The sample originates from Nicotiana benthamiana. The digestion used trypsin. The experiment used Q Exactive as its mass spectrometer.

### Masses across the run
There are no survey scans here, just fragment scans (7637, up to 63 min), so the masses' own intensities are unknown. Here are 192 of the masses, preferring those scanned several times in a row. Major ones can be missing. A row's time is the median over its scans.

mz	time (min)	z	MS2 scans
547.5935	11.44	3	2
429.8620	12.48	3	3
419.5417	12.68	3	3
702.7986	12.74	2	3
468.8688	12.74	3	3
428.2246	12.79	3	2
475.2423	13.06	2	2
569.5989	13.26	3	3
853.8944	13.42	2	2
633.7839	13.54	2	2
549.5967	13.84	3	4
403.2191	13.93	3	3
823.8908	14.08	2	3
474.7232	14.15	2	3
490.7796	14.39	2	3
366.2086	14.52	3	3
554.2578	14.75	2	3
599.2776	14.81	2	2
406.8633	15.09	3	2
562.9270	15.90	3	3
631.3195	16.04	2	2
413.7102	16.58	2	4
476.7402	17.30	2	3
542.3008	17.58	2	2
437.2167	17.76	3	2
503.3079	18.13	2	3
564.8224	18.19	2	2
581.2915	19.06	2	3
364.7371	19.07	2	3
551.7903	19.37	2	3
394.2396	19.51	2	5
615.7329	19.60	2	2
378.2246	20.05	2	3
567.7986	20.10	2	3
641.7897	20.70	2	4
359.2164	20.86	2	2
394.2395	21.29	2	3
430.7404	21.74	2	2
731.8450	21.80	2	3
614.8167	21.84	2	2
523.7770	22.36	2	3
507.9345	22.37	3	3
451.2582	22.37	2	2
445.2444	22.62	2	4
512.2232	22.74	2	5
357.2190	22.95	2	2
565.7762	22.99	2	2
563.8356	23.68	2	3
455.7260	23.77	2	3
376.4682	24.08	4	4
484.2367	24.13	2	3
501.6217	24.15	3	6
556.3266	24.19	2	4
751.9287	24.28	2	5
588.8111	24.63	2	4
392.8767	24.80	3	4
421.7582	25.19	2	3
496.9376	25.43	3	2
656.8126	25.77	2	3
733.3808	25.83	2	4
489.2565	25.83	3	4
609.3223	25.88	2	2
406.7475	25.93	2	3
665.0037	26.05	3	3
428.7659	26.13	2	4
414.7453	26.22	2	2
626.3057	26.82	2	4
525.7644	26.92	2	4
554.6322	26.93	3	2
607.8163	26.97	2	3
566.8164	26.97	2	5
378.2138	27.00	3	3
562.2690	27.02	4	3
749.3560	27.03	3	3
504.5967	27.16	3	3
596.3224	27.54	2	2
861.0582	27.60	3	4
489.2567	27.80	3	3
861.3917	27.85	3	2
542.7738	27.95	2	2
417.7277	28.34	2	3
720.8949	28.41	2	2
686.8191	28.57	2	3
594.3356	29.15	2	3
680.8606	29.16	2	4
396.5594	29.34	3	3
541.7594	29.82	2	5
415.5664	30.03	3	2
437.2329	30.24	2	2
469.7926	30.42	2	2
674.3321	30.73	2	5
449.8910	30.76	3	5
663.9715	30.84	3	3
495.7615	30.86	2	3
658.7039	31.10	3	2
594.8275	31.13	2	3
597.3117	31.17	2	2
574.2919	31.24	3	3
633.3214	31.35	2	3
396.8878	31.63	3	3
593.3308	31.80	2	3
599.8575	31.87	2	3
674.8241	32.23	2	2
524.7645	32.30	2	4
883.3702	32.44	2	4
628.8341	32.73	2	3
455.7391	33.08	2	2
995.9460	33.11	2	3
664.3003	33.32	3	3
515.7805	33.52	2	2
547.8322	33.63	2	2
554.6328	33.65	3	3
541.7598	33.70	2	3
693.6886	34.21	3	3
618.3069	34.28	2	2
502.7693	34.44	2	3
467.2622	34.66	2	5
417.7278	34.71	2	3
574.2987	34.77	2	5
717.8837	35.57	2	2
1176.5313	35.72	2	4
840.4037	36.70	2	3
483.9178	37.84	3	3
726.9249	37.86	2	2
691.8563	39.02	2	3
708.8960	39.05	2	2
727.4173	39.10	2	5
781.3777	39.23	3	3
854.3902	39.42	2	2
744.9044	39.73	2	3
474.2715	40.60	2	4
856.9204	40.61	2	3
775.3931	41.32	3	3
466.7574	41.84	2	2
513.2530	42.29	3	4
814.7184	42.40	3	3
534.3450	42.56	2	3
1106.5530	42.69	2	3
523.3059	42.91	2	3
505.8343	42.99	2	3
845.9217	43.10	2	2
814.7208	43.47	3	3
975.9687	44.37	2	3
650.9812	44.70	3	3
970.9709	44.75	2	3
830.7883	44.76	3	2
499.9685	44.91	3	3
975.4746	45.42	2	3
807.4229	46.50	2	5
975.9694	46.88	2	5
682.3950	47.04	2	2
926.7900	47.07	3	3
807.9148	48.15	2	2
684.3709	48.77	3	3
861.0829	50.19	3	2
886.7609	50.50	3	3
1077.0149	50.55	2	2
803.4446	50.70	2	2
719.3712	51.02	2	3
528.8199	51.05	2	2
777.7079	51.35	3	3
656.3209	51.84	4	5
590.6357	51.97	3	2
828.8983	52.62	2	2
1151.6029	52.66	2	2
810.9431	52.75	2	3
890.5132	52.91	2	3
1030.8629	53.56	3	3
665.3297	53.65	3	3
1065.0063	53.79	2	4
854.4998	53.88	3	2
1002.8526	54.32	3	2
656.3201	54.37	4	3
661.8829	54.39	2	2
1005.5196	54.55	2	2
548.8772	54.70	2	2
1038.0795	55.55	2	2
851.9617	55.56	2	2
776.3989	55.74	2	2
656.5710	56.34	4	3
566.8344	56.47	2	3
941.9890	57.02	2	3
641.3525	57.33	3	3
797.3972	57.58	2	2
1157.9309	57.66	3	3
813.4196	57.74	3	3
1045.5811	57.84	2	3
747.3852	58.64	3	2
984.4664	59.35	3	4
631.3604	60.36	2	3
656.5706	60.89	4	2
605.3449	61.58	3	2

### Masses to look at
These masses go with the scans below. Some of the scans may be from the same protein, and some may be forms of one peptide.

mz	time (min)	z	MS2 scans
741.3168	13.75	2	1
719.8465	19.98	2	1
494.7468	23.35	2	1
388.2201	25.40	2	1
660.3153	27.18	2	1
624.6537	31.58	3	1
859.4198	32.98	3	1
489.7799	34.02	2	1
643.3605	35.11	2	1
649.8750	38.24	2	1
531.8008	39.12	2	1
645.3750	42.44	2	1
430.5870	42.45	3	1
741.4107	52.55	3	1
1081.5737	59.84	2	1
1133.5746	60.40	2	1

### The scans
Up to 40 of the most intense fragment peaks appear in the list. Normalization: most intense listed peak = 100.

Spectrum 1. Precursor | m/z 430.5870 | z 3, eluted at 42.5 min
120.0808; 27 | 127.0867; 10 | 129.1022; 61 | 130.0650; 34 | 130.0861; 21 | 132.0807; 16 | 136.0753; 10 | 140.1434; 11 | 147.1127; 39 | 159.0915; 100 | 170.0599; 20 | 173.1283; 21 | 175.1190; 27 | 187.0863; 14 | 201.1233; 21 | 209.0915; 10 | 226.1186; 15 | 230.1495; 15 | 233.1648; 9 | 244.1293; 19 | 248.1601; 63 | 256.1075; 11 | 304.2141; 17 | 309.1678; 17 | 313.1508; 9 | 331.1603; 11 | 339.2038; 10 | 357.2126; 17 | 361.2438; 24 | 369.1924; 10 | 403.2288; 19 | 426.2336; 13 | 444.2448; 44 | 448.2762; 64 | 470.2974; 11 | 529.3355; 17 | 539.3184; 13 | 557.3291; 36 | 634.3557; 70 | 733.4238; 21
Candidate: DKSLIVWSLTK
Estimated confidence: tentative
Runners-up: DKSIIVWSITK [doubtful]; DKSIIVWSLTK [doubtful]
Mass alone cannot separate the I and L versions.
Protein: Guanine nucleotide-binding protein subunit beta-like protein (LOC104225937, A0A1U7WN71, Nicotiana sylvestris)
Fragment matches (first sequence): 147.11 [y(1) +K], 248.16 [y(2) +T], 361.24 [y(3) +L], 448.28 [y(4) +S], 634.36 [y(5) +W], 733.42 [y(6) +V], 244.13 [b(2) +DK], 331.16 [b(3) +S], 444.24 [b(4) +L], 557.33 [b(5) +I], 129.10 [y(1)-H2O], 130.09 [y(1)-NH3], 230.15 [y(2)-H2O], 309.17 [y(5)-NH3²⁺], 226.12 [b(2)-H2O], 313.15 [b(3)-H2O], 426.23 [b(4)-H2O], 539.32 [b(5)-H2O], 529.34 [a(5)], 173.13 [int SL-CO], 201.12 [int SL], 159.09 [immonium W]

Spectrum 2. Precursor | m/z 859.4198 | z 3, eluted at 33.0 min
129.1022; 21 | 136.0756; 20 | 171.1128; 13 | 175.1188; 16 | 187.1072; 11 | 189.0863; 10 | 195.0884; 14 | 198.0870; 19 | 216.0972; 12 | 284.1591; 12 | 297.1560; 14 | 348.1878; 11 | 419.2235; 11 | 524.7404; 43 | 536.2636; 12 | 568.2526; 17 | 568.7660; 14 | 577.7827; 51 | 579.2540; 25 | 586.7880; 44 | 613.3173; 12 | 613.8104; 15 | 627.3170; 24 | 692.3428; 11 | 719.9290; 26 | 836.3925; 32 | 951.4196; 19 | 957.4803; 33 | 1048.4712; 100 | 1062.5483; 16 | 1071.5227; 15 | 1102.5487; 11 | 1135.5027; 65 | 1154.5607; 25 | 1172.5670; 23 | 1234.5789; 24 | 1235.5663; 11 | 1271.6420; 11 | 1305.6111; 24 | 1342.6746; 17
Candidate: STLAGHAGYVNTVAVSPDGSLC[Carbamidomethyl]ASGGK
Estimated confidence: confident
Runners-up: nothing close
Protein: Guanine nucleotide-binding protein subunit beta-like protein (LOC104225937, A0A1U7WN71, Nicotiana sylvestris)
Fragment matches: 348.19 [y(4)], 419.22 [y(5) +A], 579.25 [y(6) +C[Carbamidomethyl]], 692.34 [y(7) +L], 836.39 [y(9) +GS], 951.42 [y(10) +D], 1048.47 [y(11) +P], 524.74 [y(11)²⁺], 1135.50 [y(12) +S], 568.25 [y(12)²⁺], 1234.58 [y(13) +V], 1305.61 [y(14) +A], 189.09 [b(2) +ST], 957.48 [b(10)], 1071.52 [b(11) +N], 536.26 [b(11)²⁺], 1172.57 [b(12) +T], 586.79 [b(12)²⁺], 1271.64 [b(13) +V], 1342.67 [b(14) +A], 129.10 [y(1)-H2O], 187.11 [y(2)-NH3], 284.16 [b(3)-H2O], 1154.56 [b(12)-H2O], 577.78 [b(12)-H2O²⁺], 627.32 [b(13)-H2O²⁺], 171.11 [int VA], 195.09 [int GH], 198.09 [int NT-H2O], 216.10 [int NT], 136.08 [immonium Y]

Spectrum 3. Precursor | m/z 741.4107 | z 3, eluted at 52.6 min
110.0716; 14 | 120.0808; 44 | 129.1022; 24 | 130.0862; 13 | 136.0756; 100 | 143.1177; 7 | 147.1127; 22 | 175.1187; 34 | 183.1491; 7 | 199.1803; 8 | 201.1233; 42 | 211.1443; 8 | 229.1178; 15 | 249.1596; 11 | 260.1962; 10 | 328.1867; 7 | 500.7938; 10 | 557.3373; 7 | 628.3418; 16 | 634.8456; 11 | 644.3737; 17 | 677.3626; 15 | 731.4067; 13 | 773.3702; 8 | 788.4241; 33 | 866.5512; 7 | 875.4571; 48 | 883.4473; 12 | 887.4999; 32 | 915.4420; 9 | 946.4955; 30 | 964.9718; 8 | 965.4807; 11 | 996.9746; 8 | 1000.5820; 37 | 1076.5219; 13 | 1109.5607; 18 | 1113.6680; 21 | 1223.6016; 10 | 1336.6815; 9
Candidate: LTHPDLPLILYASGSGGLLER
Estimated confidence: confident
Runners-up: nothing close
Protein: Uroporphyrinogen decarboxylase (LOC104225045, A0A1U7WKB1, Nicotiana sylvestris)
Fragment matches: 175.12 [y(1) +R], 644.37 [y(6)], 731.41 [y(7) +S], 788.42 [y(8) +G], 875.46 [y(9) +S], 946.50 [y(10) +A], 1109.56 [y(11) +Y], 677.36 [b(6)], 887.50 [b(8) +PL], 1000.58 [b(9) +I], 500.79 [b(9)²⁺], 1113.67 [b(10) +L], 557.34 [b(10)²⁺], 183.15 [int LP-CO], 201.12 [int DL-CO], 211.14 [int LP], 229.12 [int DL], 110.07 [immonium H], 136.08 [immonium Y]

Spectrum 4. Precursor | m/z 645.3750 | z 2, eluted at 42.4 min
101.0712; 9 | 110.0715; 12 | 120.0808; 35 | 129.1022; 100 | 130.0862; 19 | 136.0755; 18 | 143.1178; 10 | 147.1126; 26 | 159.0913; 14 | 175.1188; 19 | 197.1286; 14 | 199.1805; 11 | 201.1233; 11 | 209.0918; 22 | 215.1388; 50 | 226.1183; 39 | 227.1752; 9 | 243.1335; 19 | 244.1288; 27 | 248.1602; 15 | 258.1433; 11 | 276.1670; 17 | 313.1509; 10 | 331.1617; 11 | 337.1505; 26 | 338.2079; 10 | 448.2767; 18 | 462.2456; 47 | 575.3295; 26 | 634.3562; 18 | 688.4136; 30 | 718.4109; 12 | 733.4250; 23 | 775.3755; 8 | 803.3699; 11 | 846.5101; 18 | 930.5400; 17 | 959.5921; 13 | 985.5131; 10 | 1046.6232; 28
Candidate: DKSLIVWSLTK
Estimated confidence: tentative
Runners-up: DKSIIVWSITK [doubtful]; DKSIIVWSLTK [doubtful]
Mass alone cannot separate the I and L versions.
Protein: Guanine nucleotide-binding protein subunit beta-like protein (LOC104225937, A0A1U7WN71, Nicotiana sylvestris)
Fragment matches (first sequence): 147.11 [y(1) +K], 248.16 [y(2) +T], 448.28 [y(4) +SL], 634.36 [y(5) +W], 733.43 [y(6) +V], 846.51 [y(7) +I], 959.59 [y(8) +L], 1046.62 [y(9) +S], 244.13 [b(2) +DK], 331.16 [b(3) +S], 129.10 [y(1)-H2O], 130.09 [y(1)-NH3], 226.12 [b(2)-H2O], 313.15 [b(3)-H2O], 159.09 [immonium W]

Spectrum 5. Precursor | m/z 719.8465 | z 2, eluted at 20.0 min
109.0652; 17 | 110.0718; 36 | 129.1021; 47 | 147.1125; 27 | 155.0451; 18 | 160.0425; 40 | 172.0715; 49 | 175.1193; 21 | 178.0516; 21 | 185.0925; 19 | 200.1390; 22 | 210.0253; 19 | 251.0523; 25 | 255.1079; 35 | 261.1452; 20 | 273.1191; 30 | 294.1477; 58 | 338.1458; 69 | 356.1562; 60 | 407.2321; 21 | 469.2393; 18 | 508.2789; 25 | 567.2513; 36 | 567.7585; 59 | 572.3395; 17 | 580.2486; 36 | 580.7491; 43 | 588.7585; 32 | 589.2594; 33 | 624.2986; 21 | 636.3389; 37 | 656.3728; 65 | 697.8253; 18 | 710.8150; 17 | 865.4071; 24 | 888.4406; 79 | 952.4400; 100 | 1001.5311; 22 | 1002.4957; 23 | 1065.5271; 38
Candidate: GNTTISNDGATIM[Oxidation]K
Estimated confidence: confident
Runners-up: nothing close
Protein: T-complex protein 1 subunit eta (LOC104236456, A0A1U7XG93, Nicotiana sylvestris)
Fragment matches: 147.11 [y(1) +K], 294.15 [y(2) +M[Oxidation]], 407.23 [y(3) +I], 508.28 [y(4) +T], 636.34 [y(6) +GA], 865.41 [y(8) +ND], 952.44 [y(9) +S], 1065.53 [y(10) +I], 172.07 [b(2) +GN], 273.12 [b(3) +T], 129.10 [y(1)-H2O], 572.34 [y(6)-CH4SO], 888.44 [y(9)-CH4SO], 1001.53 [y(10)-CH4SO], 155.05 [b(2)-NH3], 255.11 [b(3)-H2O], 356.16 [b(4)-H2O], 469.24 [b(5)-H2O]

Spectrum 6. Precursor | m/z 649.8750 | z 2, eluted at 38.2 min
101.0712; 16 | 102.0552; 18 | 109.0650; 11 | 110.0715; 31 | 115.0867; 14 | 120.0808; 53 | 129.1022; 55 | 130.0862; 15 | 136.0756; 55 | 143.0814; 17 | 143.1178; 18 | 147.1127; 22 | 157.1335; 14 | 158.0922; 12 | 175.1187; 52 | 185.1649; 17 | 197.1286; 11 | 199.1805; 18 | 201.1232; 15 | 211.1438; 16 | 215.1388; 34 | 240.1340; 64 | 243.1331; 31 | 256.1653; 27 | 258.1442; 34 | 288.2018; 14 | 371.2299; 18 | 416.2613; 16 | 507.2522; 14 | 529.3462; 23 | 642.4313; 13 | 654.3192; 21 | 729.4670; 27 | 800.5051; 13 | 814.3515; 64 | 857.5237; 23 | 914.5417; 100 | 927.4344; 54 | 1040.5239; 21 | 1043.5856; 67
Candidate: AALEGGASIIQLR
Estimated confidence: confident
Runners-up: nothing close
Protein: Thiamine biosynthetic bifunctional enzyme TH1, chloroplastic (LOC107817826, A0A1S4CDG9, Nicotiana tabacum)
Fragment matches: 175.12 [y(1) +R], 288.20 [y(2) +L], 416.26 [y(3) +Q], 529.35 [y(4) +I], 642.43 [y(5) +I], 729.47 [y(6) +S], 800.51 [y(7) +A], 857.52 [y(8) +G], 914.54 [y(9) +G], 1043.59 [y(10) +E], 143.08 [b(2) +AA], 256.17 [b(3) +L], 158.09 [y(1)-NH3], 115.09 [a(2)], 101.07 [immonium Q], 102.06 [immonium E]
Probable co-eluting peptide: ASVIIC[Carbamidomethyl]FTSSGR, 2+, precursor 649.33. Ions: 258.14 [b(3)], 371.23 [b(4)], 507.25 [y(5)], 654.32 [y(6)], 814.35 [y(7)], 927.43 [y(8)], 1040.52 [y(9)]

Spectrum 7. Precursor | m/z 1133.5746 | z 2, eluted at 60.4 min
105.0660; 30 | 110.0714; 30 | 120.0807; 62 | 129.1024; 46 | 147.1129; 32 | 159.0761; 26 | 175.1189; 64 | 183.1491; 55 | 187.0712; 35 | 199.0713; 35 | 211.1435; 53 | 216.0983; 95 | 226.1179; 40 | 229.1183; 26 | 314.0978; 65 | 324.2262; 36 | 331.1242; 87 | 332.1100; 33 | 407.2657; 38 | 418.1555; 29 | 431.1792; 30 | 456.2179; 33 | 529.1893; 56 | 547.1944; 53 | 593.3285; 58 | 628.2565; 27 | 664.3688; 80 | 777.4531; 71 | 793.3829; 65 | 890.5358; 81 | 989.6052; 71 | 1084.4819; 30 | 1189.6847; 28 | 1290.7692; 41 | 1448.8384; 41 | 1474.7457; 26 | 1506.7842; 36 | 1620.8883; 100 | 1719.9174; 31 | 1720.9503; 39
Candidate: SQDSEVGDGTTTVVLLAGEFLK
Estimated confidence: confident
Runners-up: nothing close
Protein: T-complex protein 1 subunit eta (LOC104236456, A0A1U7XG93, Nicotiana sylvestris)
Fragment matches: 147.11 [y(1) +K], 407.27 [y(3) +FL], 593.33 [y(5) +GE], 664.37 [y(6) +A], 777.45 [y(7) +L], 890.54 [y(8) +L], 989.61 [y(9) +V], 1290.77 [y(12) +TTV], 1448.84 [y(14) +GT], 1620.89 [y(16) +GD], 216.10 [b(2) +SQ], 331.12 [b(3) +D], 418.16 [b(4) +S], 129.10 [y(1)-H2O], 199.07 [b(2)-NH3], 314.10 [b(3)-NH3], 529.19 [b(5)-H2O], 628.26 [b(6)-H2O], 159.08 [int GT], 187.07 [int GE], 229.12 [int EV], 332.11 [int DSE], 431.18 [int DSEV], 120.08 [immonium F]

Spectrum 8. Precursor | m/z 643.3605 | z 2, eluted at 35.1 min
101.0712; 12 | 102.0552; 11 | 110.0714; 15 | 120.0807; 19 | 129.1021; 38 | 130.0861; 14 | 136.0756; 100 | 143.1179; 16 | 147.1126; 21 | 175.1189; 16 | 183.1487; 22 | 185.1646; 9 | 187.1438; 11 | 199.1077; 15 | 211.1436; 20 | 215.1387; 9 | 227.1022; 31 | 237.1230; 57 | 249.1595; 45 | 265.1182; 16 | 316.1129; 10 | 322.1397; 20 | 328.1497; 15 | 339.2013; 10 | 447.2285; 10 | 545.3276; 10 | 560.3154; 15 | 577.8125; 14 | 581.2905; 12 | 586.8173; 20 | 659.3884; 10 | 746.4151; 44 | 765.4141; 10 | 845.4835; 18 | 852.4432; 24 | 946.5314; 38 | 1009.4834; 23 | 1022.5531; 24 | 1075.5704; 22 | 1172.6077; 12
Candidate: IPETVSVLTGNR
Estimated confidence: confident
Runners-up: nothing close
Protein: Pentatricopeptide repeat-containing protein At3g49240 (LOC104224650, A0A1U7W3L0, Nicotiana sylvestris)
Fragment matches: 175.12 [y(1) +R], 447.23 [y(4) +TGN], 560.32 [y(5) +L], 659.39 [y(6) +V], 746.42 [y(7) +S], 845.48 [y(8) +V], 946.53 [y(9) +T], 1075.57 [y(10) +E], 586.82 [y(11)²⁺ +P], 211.14 [b(2) +IP], 577.81 [y(11)-H2O²⁺], 183.15 [a(2)], 328.15 [int PET], 102.06 [immonium E]

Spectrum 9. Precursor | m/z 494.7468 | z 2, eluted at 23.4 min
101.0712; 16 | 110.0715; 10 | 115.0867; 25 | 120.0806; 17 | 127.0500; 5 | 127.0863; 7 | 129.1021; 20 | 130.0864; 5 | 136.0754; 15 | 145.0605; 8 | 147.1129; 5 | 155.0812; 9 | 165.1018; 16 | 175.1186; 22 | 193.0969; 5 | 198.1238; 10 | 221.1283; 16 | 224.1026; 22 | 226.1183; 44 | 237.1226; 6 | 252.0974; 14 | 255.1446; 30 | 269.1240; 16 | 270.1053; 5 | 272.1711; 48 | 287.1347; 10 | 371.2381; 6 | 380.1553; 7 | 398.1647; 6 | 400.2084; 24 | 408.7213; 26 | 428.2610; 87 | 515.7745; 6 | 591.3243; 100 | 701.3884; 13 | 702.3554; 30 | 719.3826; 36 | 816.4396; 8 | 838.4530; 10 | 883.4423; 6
Candidate: DGPQYGVPR
Estimated confidence: confident
Runners-up: nothing close
Protein: Guanine nucleotide-binding protein subunit beta-like protein (LOC104225937, A0A1U7WN71, Nicotiana sylvestris)
Fragment matches: 175.12 [y(1) +R], 272.17 [y(2) +P], 371.24 [y(3) +V], 428.26 [y(4) +G], 591.32 [y(5) +Y], 719.38 [y(6) +Q], 816.44 [y(7) +P], 408.72 [y(7)²⁺], 270.11 [b(3) +DGP], 398.16 [b(4) +Q], 255.14 [y(2)-NH3], 702.36 [y(6)-NH3], 400.21 [y(7)-NH3²⁺], 252.10 [b(3)-H2O], 380.16 [b(4)-H2O], 145.06 [a(2)], 127.09 [int GP-CO], 155.08 [int GP], 198.12 [int PQ-CO], 226.12 [int PQ], 101.07 [immonium Q], 136.08 [immonium Y]

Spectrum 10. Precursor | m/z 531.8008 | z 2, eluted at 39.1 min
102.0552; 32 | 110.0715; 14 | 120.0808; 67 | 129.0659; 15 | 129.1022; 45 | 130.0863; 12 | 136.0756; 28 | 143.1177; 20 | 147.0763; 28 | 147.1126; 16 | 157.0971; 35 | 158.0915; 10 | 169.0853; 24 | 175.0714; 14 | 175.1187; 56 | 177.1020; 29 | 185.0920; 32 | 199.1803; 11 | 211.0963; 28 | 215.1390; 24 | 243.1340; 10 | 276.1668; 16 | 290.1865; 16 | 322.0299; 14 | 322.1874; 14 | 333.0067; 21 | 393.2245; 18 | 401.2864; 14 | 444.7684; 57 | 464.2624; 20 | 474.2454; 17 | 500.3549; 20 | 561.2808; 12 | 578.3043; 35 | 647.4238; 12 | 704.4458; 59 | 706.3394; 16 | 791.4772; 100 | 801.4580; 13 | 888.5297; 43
Candidate: SSPSGFVLLR
Estimated confidence: confident
Runners-up: nothing close
Protein: 26S proteasome non-ATPase regulatory subunit 1 homolog (LOC104216223, A0A1U7VI00, Nicotiana sylvestris)
Fragment matches: 175.12 [y(1) +R], 401.29 [y(3) +LL], 500.35 [y(4) +V], 647.42 [y(5) +F], 704.45 [y(6) +G], 791.48 [y(7) +S], 888.53 [y(8) +P], 444.77 [y(8)²⁺], 175.07 [b(2) +SS], 158.09 [y(1)-NH3], 147.08 [a(2)], 157.10 [int SP-CO], 185.09 [int SP], 120.08 [immonium F]

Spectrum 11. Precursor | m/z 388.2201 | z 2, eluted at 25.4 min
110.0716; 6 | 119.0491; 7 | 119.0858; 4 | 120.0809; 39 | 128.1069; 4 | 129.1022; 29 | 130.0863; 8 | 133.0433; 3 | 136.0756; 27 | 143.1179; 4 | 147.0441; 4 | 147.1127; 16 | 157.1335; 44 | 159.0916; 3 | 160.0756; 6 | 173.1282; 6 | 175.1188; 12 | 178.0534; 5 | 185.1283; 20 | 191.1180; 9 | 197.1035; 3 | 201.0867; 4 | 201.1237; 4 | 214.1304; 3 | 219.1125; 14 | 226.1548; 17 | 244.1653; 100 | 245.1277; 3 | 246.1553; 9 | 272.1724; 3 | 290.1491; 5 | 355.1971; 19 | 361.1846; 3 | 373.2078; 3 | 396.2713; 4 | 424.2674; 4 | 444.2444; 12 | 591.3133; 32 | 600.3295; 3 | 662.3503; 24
Candidate: LAFAEPK
Estimated confidence: confident
Runners-up: nothing close
Protein: Uroporphyrinogen decarboxylase (LOC104225045, A0A1U7WKB1, Nicotiana sylvestris)
Fragment matches: 147.11 [y(1) +K], 244.17 [y(2) +P], 373.21 [y(3) +E], 444.24 [y(4) +A], 591.31 [y(5) +F], 662.35 [y(6) +A], 185.13 [b(2) +LA], 129.10 [y(1)-H2O], 130.09 [y(1)-NH3], 226.15 [y(2)-H2O], 355.20 [y(3)-H2O], 157.13 [a(2)], 191.12 [int AF-CO], 201.09 [int AE], 219.11 [int AF], 290.15 [int AFA], 120.08 [immonium F]

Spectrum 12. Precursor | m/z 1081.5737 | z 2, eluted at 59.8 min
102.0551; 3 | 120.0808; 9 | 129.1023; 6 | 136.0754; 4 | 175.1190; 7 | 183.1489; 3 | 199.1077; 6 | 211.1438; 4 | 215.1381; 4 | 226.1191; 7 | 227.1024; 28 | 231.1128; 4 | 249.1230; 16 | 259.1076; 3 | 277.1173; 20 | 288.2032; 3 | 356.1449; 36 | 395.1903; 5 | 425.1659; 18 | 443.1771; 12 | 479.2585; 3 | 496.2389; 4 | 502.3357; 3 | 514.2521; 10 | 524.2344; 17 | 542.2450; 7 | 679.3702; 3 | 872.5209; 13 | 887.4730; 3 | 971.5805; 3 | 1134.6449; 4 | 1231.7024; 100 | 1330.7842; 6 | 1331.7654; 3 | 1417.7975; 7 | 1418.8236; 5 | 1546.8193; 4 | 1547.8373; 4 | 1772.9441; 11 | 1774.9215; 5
Candidate: EFIPEESVPYVGEALTILR
Estimated confidence: confident
Runners-up: nothing close
Protein: Uroporphyrinogen decarboxylase (LOC104225045, A0A1U7WKB1, Nicotiana sylvestris)
Fragment matches: 175.12 [y(1) +R], 288.20 [y(2) +L], 502.34 [y(4) +TI], 872.52 [y(8)], 971.58 [y(9) +V], 1134.64 [y(10) +Y], 1231.70 [y(11) +P], 1330.78 [y(12) +V], 1417.80 [y(13) +S], 1772.94 [y(16) +PEE], 277.12 [b(2) +EF], 259.11 [b(2)-H2O], 102.06 [a(1)], 249.12 [a(2)], 183.15 [int IP-CO], 199.11 [int PE-CO], 211.14 [int IP], 215.14 [int LT], 227.10 [int PE], 356.14 [int PEE], 443.18 [int PEES], 542.25 [int PEESV], 120.08 [immonium F], 136.08 [immonium Y]

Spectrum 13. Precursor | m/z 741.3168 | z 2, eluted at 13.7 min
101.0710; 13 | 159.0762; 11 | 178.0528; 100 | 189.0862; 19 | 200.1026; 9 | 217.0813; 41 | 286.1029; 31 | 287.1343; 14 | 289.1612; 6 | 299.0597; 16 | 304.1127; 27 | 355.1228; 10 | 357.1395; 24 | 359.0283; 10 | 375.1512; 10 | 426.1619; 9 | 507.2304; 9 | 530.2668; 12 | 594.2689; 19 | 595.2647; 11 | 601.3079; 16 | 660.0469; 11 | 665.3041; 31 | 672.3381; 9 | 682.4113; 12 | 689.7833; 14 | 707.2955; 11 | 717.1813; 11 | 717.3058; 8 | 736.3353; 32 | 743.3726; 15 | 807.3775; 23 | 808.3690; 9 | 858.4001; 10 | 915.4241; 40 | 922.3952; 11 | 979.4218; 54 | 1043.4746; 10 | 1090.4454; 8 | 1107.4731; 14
Candidate: SESAQGDAAASAM[Oxidation]GGR
Estimated confidence: confident
Runners-up: nothing close
Protein: T-complex protein 1 subunit eta (LOC104236456, A0A1U7XG93, Nicotiana sylvestris)
Fragment matches: 289.16 [y(3) +GGR], 507.23 [y(5) +AM[Oxidation]], 594.27 [y(6) +S], 665.30 [y(7) +A], 736.34 [y(8) +A], 807.38 [y(9) +A], 922.40 [y(10) +D], 979.42 [y(11) +G], 1107.47 [y(12) +Q], 217.08 [b(2) +SE], 304.11 [b(3) +S], 375.15 [b(4) +A], 530.27 [y(6)-CH4SO], 672.34 [y(8)-CH4SO], 743.37 [y(9)-CH4SO], 858.40 [y(10)-CH4SO], 915.42 [y(11)-CH4SO], 1090.45 [y(12)-NH3], 286.10 [b(3)-H2O], 357.14 [b(4)-H2O], 189.09 [a(2)], 159.08 [int SA], 200.10 [int AQ], 287.13 [int SAQ], 101.07 [immonium Q]

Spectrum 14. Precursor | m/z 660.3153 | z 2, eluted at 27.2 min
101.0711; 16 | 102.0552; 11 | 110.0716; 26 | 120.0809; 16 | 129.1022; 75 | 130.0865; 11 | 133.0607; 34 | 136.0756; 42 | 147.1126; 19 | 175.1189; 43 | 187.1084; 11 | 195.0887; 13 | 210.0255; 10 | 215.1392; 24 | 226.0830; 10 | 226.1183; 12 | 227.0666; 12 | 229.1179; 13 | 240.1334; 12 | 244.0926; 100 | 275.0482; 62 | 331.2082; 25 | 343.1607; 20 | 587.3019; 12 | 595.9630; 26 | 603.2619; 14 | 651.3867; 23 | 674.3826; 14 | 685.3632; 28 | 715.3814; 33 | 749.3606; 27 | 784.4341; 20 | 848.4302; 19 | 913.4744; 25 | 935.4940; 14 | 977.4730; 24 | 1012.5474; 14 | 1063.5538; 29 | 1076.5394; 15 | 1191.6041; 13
Candidate: DQVEVGM[Oxidation]VDGVR
Estimated confidence: confident
Runners-up: nothing close
Protein: Uncharacterized protein LOC104249468 isoform X1 (LOC104249468, A0A1U7YYH7, Nicotiana sylvestris)
Fragment matches: 175.12 [y(1) +R], 331.21 [y(3) +GV], 749.36 [y(7)], 848.43 [y(8) +V], 977.47 [y(9) +E], 1076.54 [y(10) +V], 244.09 [b(2) +DQ], 343.16 [b(3) +V], 685.36 [y(7)-CH4SO], 784.43 [y(8)-CH4SO], 913.47 [y(9)-CH4SO], 1012.55 [y(10)-CH4SO], 226.08 [b(2)-H2O], 227.07 [b(2)-NH3], 101.07 [immonium Q], 102.06 [immonium E]

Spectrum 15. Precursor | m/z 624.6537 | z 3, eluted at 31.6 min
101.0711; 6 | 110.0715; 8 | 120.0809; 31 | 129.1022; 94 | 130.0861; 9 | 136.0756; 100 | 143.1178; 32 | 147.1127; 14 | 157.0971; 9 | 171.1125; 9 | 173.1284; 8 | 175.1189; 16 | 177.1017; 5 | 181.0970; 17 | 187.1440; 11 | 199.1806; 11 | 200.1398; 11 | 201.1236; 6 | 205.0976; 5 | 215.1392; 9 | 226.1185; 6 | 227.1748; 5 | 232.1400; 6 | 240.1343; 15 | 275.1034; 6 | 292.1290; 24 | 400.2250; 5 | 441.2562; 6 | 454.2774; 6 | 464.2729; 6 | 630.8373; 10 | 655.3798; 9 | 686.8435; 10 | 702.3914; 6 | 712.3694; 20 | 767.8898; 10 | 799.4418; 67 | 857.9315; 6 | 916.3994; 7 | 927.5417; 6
Candidate: no confident match

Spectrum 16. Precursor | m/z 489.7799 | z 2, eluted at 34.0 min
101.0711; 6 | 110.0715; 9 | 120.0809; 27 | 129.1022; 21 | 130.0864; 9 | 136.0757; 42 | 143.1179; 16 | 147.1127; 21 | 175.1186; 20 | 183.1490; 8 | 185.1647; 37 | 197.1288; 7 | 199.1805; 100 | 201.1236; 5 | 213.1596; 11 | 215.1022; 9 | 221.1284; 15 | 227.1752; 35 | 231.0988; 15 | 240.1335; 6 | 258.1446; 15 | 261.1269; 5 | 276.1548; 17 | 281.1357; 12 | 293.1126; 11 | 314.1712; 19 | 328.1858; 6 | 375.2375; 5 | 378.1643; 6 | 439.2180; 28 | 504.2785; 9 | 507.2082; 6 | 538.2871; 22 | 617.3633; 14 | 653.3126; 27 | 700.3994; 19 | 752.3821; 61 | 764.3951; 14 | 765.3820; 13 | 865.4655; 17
Candidate: LLVDVYEK
Estimated confidence: confident
Runners-up: nothing close
Protein: 26S proteasome non-ATPase regulatory subunit 1 homolog (LOC104216223, A0A1U7VI00, Nicotiana sylvestris)
Fragment matches: 147.11 [y(1) +K], 276.15 [y(2) +E], 439.22 [y(3) +Y], 538.29 [y(4) +V], 653.31 [y(5) +D], 752.38 [y(6) +V], 865.47 [y(7) +L], 227.18 [b(2) +LL], 129.10 [y(1)-H2O], 130.09 [y(1)-NH3], 258.14 [y(2)-H2O], 199.18 [a(2)], 185.16 [int LV-CO], 213.16 [int LV], 215.10 [int VD], 293.11 [int YE], 314.17 [int VDV], 328.19 [int LVD], 378.16 [int DVY], 507.21 [int DVYE], 136.08 [immonium Y]

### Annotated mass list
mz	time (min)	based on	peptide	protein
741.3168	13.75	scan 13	SESAQGDAAASAM[Oxidation]GGR	T-complex protein 1 subunit eta (A0A1U7XG93)
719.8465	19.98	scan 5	GNTTISNDGATIM[Oxidation]K	T-complex protein 1 subunit eta (A0A1U7XG93)
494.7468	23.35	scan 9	DGPQYGVPR	Guanine nucleotide-binding protein subunit beta-like protein (A0A1U7WN71)
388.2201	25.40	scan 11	LAFAEPK	Uroporphyrinogen decarboxylase (A0A1U7WKB1)
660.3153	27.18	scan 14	DQVEVGM[Oxidation]VDGVR	Uncharacterized protein LOC104249468 isoform X1 (A0A1U7YYH7)
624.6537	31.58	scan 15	unknown	-
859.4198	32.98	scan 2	STLAGHAGYVNTVAVSPDGSLC[Carbamidomethyl]ASGGK	Guanine nucleotide-binding protein subunit beta-like protein (A0A1U7WN71)
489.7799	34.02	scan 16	LLVDVYEK	26S proteasome non-ATPase regulatory subunit 1 homolog (A0A1U7VI00)
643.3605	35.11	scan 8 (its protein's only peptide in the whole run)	IPETVSVLTGNR	Pentatricopeptide repeat-containing protein At3g49240 (A0A1U7W3L0) (rests on one peptide)
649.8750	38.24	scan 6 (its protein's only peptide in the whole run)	AALEGGASIIQLR	Thiamine biosynthetic bifunctional enzyme TH1, chloroplastic (A0A1S4CDG9) (rests on one peptide)
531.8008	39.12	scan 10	SSPSGFVLLR	26S proteasome non-ATPase regulatory subunit 1 homolog (A0A1U7VI00)
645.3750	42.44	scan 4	DKSLIVWSLTK (I or L uncertain)	Guanine nucleotide-binding protein subunit beta-like protein (A0A1U7WN71)
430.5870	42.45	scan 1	DKSLIVWSLTK (I or L uncertain)	Guanine nucleotide-binding protein subunit beta-like protein (A0A1U7WN71)
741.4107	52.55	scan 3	LTHPDLPLILYASGSGGLLER	Uroporphyrinogen decarboxylase (A0A1U7WKB1)
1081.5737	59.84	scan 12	EFIPEESVPYVGEALTILR	Uroporphyrinogen decarboxylase (A0A1U7WKB1)
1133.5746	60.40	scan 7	SQDSEVGDGTTTVVLLAGEFLK	T-complex protein 1 subunit eta (A0A1U7XG93)

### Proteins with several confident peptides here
- Scans 1, 2, 4 and 9: 3 peptides of Guanine nucleotide-binding protein subunit beta-like protein (LOC104225937, A0A1U7WN71, Nicotiana sylvestris). These scans cover residues 38-57 and 188-214 of its 328 residues.
- Scans 3, 11 and 12: 3 peptides of Uroporphyrinogen decarboxylase (LOC104225045, A0A1U7WKB1, Nicotiana sylvestris). These scans cover residues 160-178, 216-222 and 282-302 of its 393 residues.
- Scans 5, 7 and 13: 3 peptides of T-complex protein 1 subunit eta (LOC104236456, A0A1U7XG93, Nicotiana sylvestris). These scans cover residues 57-70, 88-109 and 531-546 of its 559 residues.
- Scans 10 and 16: 2 peptides of 26S proteasome non-ATPase regulatory subunit 1 homolog (LOC104216223, A0A1U7VI00, Nicotiana sylvestris). These scans cover residues 205-212 and 934-943 of its 996 residues.